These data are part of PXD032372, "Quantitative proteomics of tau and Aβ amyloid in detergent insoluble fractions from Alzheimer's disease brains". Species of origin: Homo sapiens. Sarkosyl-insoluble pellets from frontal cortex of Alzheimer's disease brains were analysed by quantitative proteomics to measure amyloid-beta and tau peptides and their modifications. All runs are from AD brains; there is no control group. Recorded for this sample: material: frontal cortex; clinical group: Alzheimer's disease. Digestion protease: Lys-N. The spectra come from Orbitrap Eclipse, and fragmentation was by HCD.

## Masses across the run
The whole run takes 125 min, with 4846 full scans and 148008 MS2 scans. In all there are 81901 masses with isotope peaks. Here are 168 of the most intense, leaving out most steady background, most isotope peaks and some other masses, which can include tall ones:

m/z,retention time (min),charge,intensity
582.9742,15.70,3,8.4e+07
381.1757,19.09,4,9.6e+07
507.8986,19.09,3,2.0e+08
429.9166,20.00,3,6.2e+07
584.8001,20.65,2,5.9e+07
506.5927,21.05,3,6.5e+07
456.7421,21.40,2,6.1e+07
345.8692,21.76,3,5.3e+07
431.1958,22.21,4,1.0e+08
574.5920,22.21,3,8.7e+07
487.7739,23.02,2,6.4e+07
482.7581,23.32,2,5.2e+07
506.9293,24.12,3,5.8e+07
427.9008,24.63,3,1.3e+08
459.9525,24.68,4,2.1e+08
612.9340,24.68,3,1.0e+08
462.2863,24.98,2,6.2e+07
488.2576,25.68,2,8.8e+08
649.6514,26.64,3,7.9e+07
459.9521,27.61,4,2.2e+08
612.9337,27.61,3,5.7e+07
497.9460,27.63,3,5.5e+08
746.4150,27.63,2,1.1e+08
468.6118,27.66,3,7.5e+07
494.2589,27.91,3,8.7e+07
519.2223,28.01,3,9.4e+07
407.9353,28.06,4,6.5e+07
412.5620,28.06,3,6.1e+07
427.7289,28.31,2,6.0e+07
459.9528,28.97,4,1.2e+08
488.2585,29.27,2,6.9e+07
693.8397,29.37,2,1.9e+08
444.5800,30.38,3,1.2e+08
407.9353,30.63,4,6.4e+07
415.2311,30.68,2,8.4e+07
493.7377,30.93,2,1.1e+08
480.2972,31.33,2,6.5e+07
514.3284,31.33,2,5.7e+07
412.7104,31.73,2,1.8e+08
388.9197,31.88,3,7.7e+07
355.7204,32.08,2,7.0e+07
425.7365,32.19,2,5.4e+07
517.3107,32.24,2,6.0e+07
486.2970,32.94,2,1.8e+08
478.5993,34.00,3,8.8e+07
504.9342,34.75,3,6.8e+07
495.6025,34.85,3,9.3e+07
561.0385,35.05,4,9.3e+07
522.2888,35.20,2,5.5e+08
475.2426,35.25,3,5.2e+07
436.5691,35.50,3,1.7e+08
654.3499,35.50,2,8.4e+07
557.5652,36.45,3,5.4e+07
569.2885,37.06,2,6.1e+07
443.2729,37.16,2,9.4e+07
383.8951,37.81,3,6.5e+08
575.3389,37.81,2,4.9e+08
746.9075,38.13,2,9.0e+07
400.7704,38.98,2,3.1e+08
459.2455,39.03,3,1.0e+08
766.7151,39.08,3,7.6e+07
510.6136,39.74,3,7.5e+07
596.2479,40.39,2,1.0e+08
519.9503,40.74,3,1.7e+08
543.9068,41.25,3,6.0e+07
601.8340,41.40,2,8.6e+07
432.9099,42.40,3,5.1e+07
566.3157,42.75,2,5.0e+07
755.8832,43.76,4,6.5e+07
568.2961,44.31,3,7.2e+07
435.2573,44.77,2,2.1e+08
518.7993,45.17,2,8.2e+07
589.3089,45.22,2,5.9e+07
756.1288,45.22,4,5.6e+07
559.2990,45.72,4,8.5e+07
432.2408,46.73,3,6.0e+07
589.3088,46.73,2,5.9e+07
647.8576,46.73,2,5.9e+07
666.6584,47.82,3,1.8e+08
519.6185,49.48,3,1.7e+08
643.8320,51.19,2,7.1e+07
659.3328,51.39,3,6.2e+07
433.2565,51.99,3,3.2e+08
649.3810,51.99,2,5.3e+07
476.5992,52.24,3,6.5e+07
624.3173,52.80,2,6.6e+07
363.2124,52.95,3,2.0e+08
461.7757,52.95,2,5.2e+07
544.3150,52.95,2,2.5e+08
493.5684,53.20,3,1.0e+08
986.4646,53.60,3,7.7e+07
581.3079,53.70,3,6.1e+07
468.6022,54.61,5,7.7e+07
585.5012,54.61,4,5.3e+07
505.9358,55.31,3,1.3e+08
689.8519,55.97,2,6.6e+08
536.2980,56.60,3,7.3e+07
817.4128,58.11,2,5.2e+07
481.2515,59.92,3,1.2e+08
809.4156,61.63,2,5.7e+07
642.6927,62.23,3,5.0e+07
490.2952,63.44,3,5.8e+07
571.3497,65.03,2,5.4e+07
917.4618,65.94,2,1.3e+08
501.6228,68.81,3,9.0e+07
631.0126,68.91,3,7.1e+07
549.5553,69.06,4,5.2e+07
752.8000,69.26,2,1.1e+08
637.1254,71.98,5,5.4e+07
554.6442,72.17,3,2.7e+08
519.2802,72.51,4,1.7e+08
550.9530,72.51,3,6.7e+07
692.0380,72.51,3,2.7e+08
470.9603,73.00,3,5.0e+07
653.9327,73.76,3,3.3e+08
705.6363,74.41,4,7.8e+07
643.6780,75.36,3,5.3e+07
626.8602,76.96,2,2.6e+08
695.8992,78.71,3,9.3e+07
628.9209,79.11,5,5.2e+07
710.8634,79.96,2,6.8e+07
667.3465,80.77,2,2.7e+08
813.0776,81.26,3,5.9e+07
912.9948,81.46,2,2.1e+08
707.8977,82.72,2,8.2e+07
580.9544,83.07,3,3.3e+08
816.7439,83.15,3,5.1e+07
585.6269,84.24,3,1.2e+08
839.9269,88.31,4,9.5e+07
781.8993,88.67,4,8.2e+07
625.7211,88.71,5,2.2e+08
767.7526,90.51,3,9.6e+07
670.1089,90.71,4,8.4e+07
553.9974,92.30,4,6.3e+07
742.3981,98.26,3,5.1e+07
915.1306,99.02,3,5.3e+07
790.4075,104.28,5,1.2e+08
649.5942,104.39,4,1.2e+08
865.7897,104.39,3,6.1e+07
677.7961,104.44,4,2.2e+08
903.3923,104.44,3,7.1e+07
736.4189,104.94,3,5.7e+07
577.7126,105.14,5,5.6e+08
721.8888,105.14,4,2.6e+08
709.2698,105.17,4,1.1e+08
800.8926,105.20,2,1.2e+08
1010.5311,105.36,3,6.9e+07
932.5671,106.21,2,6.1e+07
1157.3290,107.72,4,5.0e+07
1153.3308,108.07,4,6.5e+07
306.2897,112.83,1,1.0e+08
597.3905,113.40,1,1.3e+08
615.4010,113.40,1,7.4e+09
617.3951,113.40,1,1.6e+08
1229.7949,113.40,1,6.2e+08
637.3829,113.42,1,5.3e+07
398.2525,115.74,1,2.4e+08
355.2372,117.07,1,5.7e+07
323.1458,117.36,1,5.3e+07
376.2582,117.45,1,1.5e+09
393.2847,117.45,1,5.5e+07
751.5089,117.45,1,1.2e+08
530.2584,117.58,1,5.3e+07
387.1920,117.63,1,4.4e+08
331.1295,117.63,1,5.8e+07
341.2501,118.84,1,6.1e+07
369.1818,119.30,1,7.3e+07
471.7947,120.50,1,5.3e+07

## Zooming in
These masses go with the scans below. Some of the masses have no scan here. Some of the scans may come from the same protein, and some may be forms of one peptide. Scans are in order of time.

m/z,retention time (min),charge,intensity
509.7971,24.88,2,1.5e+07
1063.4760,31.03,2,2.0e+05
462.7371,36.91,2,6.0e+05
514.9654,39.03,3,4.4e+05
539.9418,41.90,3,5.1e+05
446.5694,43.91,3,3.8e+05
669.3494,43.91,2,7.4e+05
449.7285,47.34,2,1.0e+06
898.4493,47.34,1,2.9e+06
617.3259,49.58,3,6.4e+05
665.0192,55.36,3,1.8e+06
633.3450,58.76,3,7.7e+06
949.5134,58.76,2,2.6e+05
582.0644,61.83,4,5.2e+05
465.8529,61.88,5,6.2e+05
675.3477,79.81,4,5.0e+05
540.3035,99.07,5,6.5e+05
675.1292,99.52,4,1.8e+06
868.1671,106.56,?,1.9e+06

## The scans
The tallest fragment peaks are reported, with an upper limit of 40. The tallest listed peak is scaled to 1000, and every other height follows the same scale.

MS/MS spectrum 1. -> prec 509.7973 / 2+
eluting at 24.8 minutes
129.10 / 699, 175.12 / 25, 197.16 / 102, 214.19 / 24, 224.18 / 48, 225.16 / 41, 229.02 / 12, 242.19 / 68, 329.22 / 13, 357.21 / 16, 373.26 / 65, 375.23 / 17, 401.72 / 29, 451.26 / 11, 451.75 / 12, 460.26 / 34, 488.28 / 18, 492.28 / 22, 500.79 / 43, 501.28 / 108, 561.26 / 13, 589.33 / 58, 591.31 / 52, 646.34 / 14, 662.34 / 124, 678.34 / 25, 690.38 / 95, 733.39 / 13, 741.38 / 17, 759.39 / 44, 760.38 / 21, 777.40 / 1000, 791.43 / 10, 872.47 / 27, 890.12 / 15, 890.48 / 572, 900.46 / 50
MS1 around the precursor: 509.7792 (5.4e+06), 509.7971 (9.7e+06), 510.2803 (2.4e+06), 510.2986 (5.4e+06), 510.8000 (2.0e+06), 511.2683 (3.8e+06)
Fragment annotation: 373.26 -> y3, 488.28 -> y4, 589.33 -> y5, 690.38 -> y6, 777.40 -> y7, 890.48 -> y8, 242.19 -> b2, 329.22 -> b3, 646.34 -> b6, 401.72 -> b7++, 451.26 -> b8++, 759.39 -> y7-H2O, 760.38 -> y7-NH3, 872.47 -> y8-H2O, 224.18 -> b2-H2O, 225.16 -> b2-NH3, 214.19 -> a2, 500.79 -> parent-H2O++, 501.28 -> parent-NH3++
Call: KLSTTDRVV [0.99]
Protein: Protein phosphatase 3 catalytic subunit alpha (PPP3CA, Q08209)

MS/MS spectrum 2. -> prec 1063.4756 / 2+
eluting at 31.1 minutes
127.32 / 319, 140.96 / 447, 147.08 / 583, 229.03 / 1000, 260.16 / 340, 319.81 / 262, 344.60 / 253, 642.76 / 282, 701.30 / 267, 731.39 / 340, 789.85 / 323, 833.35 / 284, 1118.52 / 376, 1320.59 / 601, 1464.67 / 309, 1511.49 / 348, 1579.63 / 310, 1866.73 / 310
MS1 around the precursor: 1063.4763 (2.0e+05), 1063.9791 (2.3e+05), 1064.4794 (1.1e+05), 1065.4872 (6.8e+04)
Fragment annotation: 147.08 -> y1, 260.16 -> y2, 731.39 -> b7, 1118.52 -> b11, 1320.59 -> b13, 1464.67 -> b15, 789.85 -> b16++
Call: KALTSETNGTDSN[Deamidated]GSNSSNIQ [0.80]; or KALTSETN[Deamidated]GTDSNGSNSSNIQ [0.05]
Protein: Protein phosphatase 3 catalytic subunit alpha (PPP3CA, Q08209)

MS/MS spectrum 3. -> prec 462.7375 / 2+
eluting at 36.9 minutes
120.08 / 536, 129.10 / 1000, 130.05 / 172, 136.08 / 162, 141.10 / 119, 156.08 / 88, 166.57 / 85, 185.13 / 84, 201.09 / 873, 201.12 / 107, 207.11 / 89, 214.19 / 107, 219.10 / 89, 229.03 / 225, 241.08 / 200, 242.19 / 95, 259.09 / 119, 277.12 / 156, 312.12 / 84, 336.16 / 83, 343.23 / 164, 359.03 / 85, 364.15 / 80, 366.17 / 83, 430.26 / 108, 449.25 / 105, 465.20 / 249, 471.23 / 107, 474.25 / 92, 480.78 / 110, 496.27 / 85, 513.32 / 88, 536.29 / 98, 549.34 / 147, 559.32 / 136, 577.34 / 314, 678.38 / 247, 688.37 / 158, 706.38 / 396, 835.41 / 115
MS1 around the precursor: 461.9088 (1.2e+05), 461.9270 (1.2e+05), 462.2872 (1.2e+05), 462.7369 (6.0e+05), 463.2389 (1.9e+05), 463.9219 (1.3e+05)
Fragment annotation: 219.10 -> y2, 242.19 -> b2, 343.23 -> b3, 430.26 -> b4, 577.34 -> b5, 706.38 -> b6, 835.41 -> b7, 201.09 -> y2-H2O, 559.32 -> b5-H2O, 688.37 -> b6-H2O, 214.19 -> a2, 678.38 -> a6, 241.08 -> int(EE-H2O), 259.09 -> int(EE), 277.12 -> int(FE), 336.16 -> int(TSF), 364.15 -> int(SFE), 465.20 -> int(TSFE), 120.08 -> immonium F
Call: KITSFEEA [0.99]
Protein: Protein phosphatase 3 catalytic subunit alpha (PPP3CA, Q08209)

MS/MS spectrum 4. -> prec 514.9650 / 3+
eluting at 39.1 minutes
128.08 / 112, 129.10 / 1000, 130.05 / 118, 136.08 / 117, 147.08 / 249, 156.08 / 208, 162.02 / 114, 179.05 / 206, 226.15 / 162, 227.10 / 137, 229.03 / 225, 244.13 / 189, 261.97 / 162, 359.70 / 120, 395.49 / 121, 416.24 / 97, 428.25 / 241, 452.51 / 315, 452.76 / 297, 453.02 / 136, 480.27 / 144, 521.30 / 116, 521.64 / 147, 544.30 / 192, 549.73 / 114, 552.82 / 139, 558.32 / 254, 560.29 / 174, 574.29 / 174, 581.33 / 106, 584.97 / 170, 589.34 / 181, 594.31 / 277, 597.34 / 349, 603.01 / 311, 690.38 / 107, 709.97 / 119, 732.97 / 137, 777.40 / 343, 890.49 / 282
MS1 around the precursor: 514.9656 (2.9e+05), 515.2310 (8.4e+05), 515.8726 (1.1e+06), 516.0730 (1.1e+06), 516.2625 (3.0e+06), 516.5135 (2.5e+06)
Compared with scan 1, this peptide measures about 524.29 Da heavier. Shared peaks include scan 1's y5, y6, y7 and y8.
Fragment annotation: 589.34 -> y5, 690.38 -> y6, 777.40 -> y7, 890.49 -> y8, 558.32 -> y10++, 428.25 -> b4
Call: KAIDPKLSTTDRVV [0.90]
Protein: Protein phosphatase 3 catalytic subunit alpha (PPP3CA, Q08209)

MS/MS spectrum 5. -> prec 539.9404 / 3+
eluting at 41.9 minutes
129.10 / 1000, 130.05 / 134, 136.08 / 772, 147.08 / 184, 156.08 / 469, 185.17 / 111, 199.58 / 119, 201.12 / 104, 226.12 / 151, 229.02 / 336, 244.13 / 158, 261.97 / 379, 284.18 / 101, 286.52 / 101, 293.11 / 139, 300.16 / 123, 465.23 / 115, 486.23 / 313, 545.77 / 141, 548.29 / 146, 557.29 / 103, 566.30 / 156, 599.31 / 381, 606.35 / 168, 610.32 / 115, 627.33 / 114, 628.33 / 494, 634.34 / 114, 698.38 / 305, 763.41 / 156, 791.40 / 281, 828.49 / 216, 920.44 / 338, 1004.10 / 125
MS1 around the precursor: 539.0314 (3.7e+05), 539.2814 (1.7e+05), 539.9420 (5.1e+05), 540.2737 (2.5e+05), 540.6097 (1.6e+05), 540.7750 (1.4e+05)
Fragment annotation: 156.08 -> y1, 284.18 -> y2, 486.23 -> y4, 599.31 -> y5, 300.16 -> y5++, 698.38 -> y6, 557.29 -> b5, 628.33 -> b6, 791.40 -> b7, 920.44 -> b8, 610.32 -> b11++, 201.12 -> int(LS), 244.13 -> int(DK), 293.11 -> int(YE), 136.08 -> immonium Y
Call: KEVAEAYEVLSDKH [0.99]
Protein: DnaJ homolog subfamily B member 2 (DNAJB2, P25686)

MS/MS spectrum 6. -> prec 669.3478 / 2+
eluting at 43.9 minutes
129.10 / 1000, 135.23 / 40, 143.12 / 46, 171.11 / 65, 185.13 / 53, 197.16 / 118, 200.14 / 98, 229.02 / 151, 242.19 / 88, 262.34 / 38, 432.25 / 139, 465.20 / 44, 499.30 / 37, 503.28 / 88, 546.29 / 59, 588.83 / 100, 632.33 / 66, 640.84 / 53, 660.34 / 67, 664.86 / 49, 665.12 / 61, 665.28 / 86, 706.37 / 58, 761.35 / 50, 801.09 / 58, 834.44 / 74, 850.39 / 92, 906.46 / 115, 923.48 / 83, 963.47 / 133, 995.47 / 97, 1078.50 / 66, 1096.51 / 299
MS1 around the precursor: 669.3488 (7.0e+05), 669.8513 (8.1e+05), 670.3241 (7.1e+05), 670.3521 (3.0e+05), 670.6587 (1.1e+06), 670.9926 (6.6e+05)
Compared with scan 3, this peptide measures about 413.22 Da heavier. Shared peaks include that scan's b2 and b6. Shifted by that mass: scan 3's y2 to 632.33 (y6 here).
Fragment annotation: 432.25 -> y4, 503.28 -> y5, 632.33 -> y6, 995.47 -> y9, 1096.51 -> y10, 242.19 -> b2, 706.37 -> b6, 906.46 -> b8, 546.29 -> b10++, 1078.50 -> y10-H2O, 660.34 -> parent-H2O++, 465.20 -> int(TSFE)
Call: KITSFEEAKGLD [0.99]
Protein: Protein phosphatase 3 catalytic subunit alpha (PPP3CA, Q08209)

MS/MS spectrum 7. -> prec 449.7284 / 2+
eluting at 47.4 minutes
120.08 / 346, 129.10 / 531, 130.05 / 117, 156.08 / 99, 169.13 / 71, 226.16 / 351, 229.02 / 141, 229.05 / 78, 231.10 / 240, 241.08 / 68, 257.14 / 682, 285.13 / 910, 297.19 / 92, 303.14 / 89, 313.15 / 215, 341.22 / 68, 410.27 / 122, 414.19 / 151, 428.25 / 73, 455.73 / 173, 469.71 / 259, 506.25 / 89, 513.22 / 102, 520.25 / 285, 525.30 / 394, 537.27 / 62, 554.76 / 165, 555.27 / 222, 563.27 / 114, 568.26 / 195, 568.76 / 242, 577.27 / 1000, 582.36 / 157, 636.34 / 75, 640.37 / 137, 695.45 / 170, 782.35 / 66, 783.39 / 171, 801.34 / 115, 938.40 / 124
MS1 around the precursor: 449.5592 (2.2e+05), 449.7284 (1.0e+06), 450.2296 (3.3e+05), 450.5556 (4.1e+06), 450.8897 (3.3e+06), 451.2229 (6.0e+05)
Fragment annotation: 231.10 -> y2, 640.37 -> y6, 130.05 -> b1, 555.27 -> b5, 783.39 -> b7, 525.30 -> y5-H2O, 241.08 -> b2-H2O, 537.27 -> b5-H2O
Call: [Acetyl]-SEPKAIDP [0.95]; or ETPGLGLDP [0.05]
Protein: Protein phosphatase 3 catalytic subunit alpha (PPP3CA, Q08209)

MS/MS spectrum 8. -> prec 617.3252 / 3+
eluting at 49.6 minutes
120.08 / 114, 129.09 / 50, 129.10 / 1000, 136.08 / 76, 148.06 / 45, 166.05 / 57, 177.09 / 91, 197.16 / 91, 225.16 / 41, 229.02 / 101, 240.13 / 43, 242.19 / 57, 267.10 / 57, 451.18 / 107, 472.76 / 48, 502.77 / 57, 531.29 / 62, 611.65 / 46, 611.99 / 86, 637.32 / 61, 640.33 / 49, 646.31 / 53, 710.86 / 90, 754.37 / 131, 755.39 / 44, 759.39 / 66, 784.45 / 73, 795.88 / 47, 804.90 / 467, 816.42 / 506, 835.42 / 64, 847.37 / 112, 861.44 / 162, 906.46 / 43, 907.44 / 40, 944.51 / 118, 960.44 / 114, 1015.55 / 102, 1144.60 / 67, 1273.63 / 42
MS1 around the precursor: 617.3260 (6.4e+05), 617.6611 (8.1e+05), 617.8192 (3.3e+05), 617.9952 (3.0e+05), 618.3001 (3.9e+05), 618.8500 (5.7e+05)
Against scan 6, this peptide measures about 512.27 Da heavier. Recurring here: that scan's b2 and b8. Shifted by that mass: scan 6's y4 to 944.51 (y8 here), y5 to 1015.55 (y9 here), y6 to 1144.60 (y10 here).
Fragment annotation: 148.06 -> y1, 531.29 -> y4, 646.31 -> y5, 759.39 -> y6, 816.42 -> y7, 944.51 -> y8, 472.76 -> y8++, 1015.55 -> y9, 1144.60 -> y10, 1273.63 -> y11, 637.32 -> y11++, 710.86 -> y12++, 754.37 -> y13++, 804.90 -> y14++, 861.44 -> y15++, 242.19 -> b2, 835.42 -> b7, 906.46 -> b8, 795.88 -> y14-H2O++, 225.16 -> b2-NH3, 611.65 -> parent-NH3+++, 120.08 -> immonium F, 611.99 -> parent-NH3+++ iso1
Call: KITSFEEAKGLDRINE [0.99]
Protein: Protein phosphatase 3 catalytic subunit alpha (PPP3CA, Q08209)

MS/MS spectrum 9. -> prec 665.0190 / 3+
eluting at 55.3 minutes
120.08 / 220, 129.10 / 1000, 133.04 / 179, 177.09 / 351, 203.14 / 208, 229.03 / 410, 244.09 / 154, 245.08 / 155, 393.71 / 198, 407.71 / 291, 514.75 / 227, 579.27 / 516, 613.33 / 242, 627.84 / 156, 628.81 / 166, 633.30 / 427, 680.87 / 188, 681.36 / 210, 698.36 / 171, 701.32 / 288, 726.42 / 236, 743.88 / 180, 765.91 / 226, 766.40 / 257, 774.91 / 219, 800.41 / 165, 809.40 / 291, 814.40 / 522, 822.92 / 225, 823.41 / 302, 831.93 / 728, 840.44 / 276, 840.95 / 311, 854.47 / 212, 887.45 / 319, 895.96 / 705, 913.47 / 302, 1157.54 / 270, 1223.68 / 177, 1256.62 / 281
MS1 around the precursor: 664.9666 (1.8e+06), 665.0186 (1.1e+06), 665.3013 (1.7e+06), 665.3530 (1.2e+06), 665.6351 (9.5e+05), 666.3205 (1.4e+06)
Fragment annotation: 203.14 -> y2, 613.33 -> b5, 726.42 -> b6, 854.47 -> b7, 1223.68 -> b10, 680.87 -> b11++, 774.91 -> b13++, 831.93 -> b14++, 895.96 -> b15++, 765.91 -> b13-H2O++, 766.40 -> b13-NH3++, 822.92 -> b14-H2O++, 823.41 -> b14-NH3++, 887.45 -> b15-NH3++
Call: KLQENLQQLQHSTNQLA [0.99]
Protein: Syntaxin-12 (STX12, Q86Y82)
Further peaks fit a co-eluting peptide: KHGC[Carbamidomethyl]AFLVDEVQTGGGC[Carbamidomethyl]TG, charge 3, m/z 664.97; its peaks: 177.09 -> y2, 701.32 -> b6, 814.40 -> b7, 913.47 -> b8, 1157.54 -> b10

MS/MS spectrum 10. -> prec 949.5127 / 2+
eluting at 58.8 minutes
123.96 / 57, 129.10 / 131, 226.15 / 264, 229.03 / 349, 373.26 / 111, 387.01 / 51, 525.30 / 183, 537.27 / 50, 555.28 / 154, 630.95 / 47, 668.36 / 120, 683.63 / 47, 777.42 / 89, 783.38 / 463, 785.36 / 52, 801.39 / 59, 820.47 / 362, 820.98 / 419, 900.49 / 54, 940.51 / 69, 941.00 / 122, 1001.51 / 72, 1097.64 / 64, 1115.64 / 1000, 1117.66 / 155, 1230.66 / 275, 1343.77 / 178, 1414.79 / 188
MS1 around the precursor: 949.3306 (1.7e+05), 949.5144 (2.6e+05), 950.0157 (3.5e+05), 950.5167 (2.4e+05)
Against scan 7, this peptide measures about 999.57 Da heavier. The peaks in common include that scan's b5 and b7. Shifted by that mass: scan 7's y2 to 1230.66 (y11 here).
Fragment annotation: 373.26 -> y3, 777.42 -> y7, 1115.64 -> y10, 1230.66 -> y11, 1343.77 -> y12, 1414.79 -> y13, 820.47 -> y15++, 555.28 -> b5, 668.36 -> b6, 783.38 -> b7, 1097.64 -> y10-H2O, 537.27 -> b5-H2O, 940.51 -> parent-H2O++, 941.00 -> parent-NH3++, 226.15 -> int(PK), 525.30 -> int(PKAID), 820.98 -> y15++ iso1
Call: [Acetyl]-SEPKAIDPKLSTTDRVV [0.90]
Protein: Protein phosphatase 3 catalytic subunit alpha (PPP3CA, Q08209)

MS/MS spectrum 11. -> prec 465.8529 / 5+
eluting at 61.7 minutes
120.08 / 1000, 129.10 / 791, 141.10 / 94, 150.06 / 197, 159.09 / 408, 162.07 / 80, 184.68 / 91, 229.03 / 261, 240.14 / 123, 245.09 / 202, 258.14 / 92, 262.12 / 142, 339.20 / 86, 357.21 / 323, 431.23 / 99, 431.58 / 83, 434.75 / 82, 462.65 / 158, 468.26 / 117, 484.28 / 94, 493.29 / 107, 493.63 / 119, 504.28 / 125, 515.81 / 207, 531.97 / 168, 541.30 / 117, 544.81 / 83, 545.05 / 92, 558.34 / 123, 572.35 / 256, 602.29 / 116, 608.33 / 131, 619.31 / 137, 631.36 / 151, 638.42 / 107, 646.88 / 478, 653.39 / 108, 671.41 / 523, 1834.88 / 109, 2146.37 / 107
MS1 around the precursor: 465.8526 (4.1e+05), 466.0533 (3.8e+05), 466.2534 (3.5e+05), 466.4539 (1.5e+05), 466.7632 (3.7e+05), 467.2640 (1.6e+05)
Fragment annotation: 150.06 -> y1, 646.88 -> y11++, 431.58 -> y11+++, 493.29 -> y13+++, 258.14 -> b2, 357.21 -> b3, 504.28 -> b4, 619.31 -> b5, 240.14 -> b2-H2O, 339.20 -> b3-H2O, 484.28 -> int(RVDI), 120.08 -> immonium F, 493.63 -> y13+++ iso1
Call: KEVFDNDGKPRVDILKAHLM [0.90]
Protein: Protein phosphatase 3 catalytic subunit alpha (PPP3CA, Q08209)

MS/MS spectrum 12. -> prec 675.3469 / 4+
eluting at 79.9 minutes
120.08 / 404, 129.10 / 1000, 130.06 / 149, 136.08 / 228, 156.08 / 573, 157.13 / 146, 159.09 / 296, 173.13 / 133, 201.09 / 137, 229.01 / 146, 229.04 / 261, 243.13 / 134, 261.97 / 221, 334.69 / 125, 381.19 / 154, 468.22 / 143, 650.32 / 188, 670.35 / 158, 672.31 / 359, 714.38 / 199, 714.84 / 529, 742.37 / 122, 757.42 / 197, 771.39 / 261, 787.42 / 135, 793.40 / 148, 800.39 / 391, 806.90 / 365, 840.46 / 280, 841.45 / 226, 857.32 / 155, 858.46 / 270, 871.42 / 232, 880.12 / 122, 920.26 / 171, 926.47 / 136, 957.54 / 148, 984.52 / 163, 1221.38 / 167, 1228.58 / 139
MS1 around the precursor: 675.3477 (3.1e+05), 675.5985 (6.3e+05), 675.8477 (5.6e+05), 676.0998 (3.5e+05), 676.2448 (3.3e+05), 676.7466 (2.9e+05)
Fragment annotation: 156.08 -> y1, 381.19 -> y3, 468.22 -> y4, 672.31 -> y6, 800.39 -> y7, 984.52 -> y9, 1228.58 -> y11, 650.32 -> y12++, 714.84 -> y13++, 771.39 -> y14++, 806.90 -> y15++, 871.42 -> y16++, 757.42 -> b7, 858.46 -> b8, 957.54 -> b9, 793.40 -> b15++, 120.08 -> b2-H2O++, 334.69 -> b6-H2O++, 840.46 -> b8-H2O, 841.45 -> b8-NH3, 201.09 -> int(EA), 243.13 -> int(IE)
Call: KQTLQSATVEAIEADEAIKGFSPQH [0.99]
Protein: Protein phosphatase 3 catalytic subunit alpha (PPP3CA, Q08209)

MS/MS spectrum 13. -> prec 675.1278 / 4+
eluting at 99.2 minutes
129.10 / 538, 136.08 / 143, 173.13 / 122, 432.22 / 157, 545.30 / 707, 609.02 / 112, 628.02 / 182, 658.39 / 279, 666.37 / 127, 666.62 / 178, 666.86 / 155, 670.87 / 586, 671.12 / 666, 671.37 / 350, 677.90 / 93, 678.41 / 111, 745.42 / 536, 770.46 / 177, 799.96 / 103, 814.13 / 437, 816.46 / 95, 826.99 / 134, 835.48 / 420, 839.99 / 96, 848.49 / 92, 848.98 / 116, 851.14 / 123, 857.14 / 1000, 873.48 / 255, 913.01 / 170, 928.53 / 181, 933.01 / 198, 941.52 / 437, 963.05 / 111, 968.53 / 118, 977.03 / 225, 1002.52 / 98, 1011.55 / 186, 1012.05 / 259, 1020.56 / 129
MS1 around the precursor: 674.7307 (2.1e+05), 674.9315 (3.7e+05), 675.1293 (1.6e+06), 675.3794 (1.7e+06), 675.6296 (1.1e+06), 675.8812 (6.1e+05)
Fragment annotation: 432.22 -> y3, 545.30 -> y4, 658.39 -> y5, 745.42 -> y6, 816.46 -> y7, 873.48 -> y8, 1002.52 -> y9, 799.96 -> y14++, 835.48 -> y15++, 928.53 -> y17++, 814.13 -> y22+++, 857.14 -> y23+++, 848.49 -> b15++, 913.01 -> b16++, 609.02 -> b16+++, 941.52 -> b17++, 628.02 -> b17+++, 977.03 -> b18++, 1020.56 -> b19++, 839.99 -> b15-NH3++, 933.01 -> b17-NH3++, 968.53 -> b18-NH3++, 1011.55 -> b19-H2O++, 1012.05 -> b19-NH3++, 670.87 -> parent-NH3++++, 671.12 -> parent-NH3++++ iso1, 671.37 -> parent-NH3++++ iso2
Call: KEGRLEESVALRIITEGASILRQE [0.99]
Protein: Protein phosphatase 3 catalytic subunit alpha (PPP3CA, Q08209)

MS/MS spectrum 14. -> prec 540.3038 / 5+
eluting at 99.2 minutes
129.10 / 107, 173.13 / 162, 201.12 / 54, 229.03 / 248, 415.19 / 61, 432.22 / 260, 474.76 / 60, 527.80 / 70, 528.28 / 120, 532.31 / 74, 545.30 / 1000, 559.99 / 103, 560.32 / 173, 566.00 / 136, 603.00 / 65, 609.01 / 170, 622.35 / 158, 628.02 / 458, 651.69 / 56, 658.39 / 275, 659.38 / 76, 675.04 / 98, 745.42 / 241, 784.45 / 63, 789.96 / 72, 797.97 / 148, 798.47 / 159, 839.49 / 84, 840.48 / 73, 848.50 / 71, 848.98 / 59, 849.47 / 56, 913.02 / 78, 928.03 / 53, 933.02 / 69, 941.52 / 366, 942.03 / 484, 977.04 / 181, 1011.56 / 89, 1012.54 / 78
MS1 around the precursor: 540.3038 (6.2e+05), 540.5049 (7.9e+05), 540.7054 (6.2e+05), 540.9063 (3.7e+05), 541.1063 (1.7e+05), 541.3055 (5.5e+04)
The same neutral mass as scan 13, at another charge and at about the same time. The peaks in common include scan 13's b16+++, b17++, b17+++, b18++, y3, y4, y5 and y6.
Fragment annotation: 432.22 -> y3, 545.30 -> y4, 658.39 -> y5, 745.42 -> y6, 797.97 -> b14++, 532.31 -> b14+++, 848.50 -> b15++, 566.00 -> b15+++, 913.02 -> b16++, 609.01 -> b16+++, 941.52 -> b17++, 628.02 -> b17+++, 977.04 -> b18++, 651.69 -> b18+++, 415.19 -> y3-NH3, 528.28 -> y4-NH3, 839.49 -> b15-H2O++, 933.02 -> b17-NH3++, 1011.56 -> b19-H2O++, 173.13 -> int(SI-CO), 201.12 -> int(SI), 798.47 -> b14++ iso1, 942.03 -> b17++ iso1
Call: KEGRLEESVALRIITEGASILRQE [0.90]
Protein: Protein phosphatase 3 catalytic subunit alpha (PPP3CA, Q08209)

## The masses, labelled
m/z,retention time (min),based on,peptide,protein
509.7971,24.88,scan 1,KLSTTDRVV,PPP3CA
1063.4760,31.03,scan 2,KALTSETNGTDSN[Deamidated]GSNSSNIQ (site uncertain),PPP3CA
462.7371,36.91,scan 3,KITSFEEA,PPP3CA
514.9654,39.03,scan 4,KAIDPKLSTTDRVV,PPP3CA
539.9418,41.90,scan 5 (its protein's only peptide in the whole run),KEVAEAYEVLSDKH,DNAJB2 (rests on one peptide)
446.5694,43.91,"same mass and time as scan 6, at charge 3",KITSFEEAKGLD,PPP3CA
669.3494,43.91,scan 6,KITSFEEAKGLD,PPP3CA
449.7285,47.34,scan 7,[Acetyl]-SEPKAIDP,PPP3CA
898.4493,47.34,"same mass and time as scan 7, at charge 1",[Acetyl]-SEPKAIDP,PPP3CA
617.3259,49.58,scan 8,KITSFEEAKGLDRINE,PPP3CA
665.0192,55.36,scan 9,KLQENLQQLQHSTNQLA,STX12
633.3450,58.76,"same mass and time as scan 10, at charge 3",[Acetyl]-SEPKAIDPKLSTTDRVV,PPP3CA
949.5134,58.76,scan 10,[Acetyl]-SEPKAIDPKLSTTDRVV,PPP3CA
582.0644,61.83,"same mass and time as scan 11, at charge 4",KEVFDNDGKPRVDILKAHLM,PPP3CA
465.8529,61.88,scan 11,KEVFDNDGKPRVDILKAHLM,PPP3CA
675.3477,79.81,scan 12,KQTLQSATVEAIEADEAIKGFSPQH,PPP3CA
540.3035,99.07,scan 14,KEGRLEESVALRIITEGASILRQE,PPP3CA
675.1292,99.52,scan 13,KEGRLEESVALRIITEGASILRQE,PPP3CA
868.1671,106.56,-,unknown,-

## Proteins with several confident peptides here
- Scans 1, 2, 3, 4, 6, 7, 8, 10, 11, 12, 13 and 14: 11 peptides of Protein phosphatase 3 catalytic subunit alpha (PPP3CA, Q08209). These scans cover residues 2-18, 32-75, 441-481 and 501-521 of its 521 residues.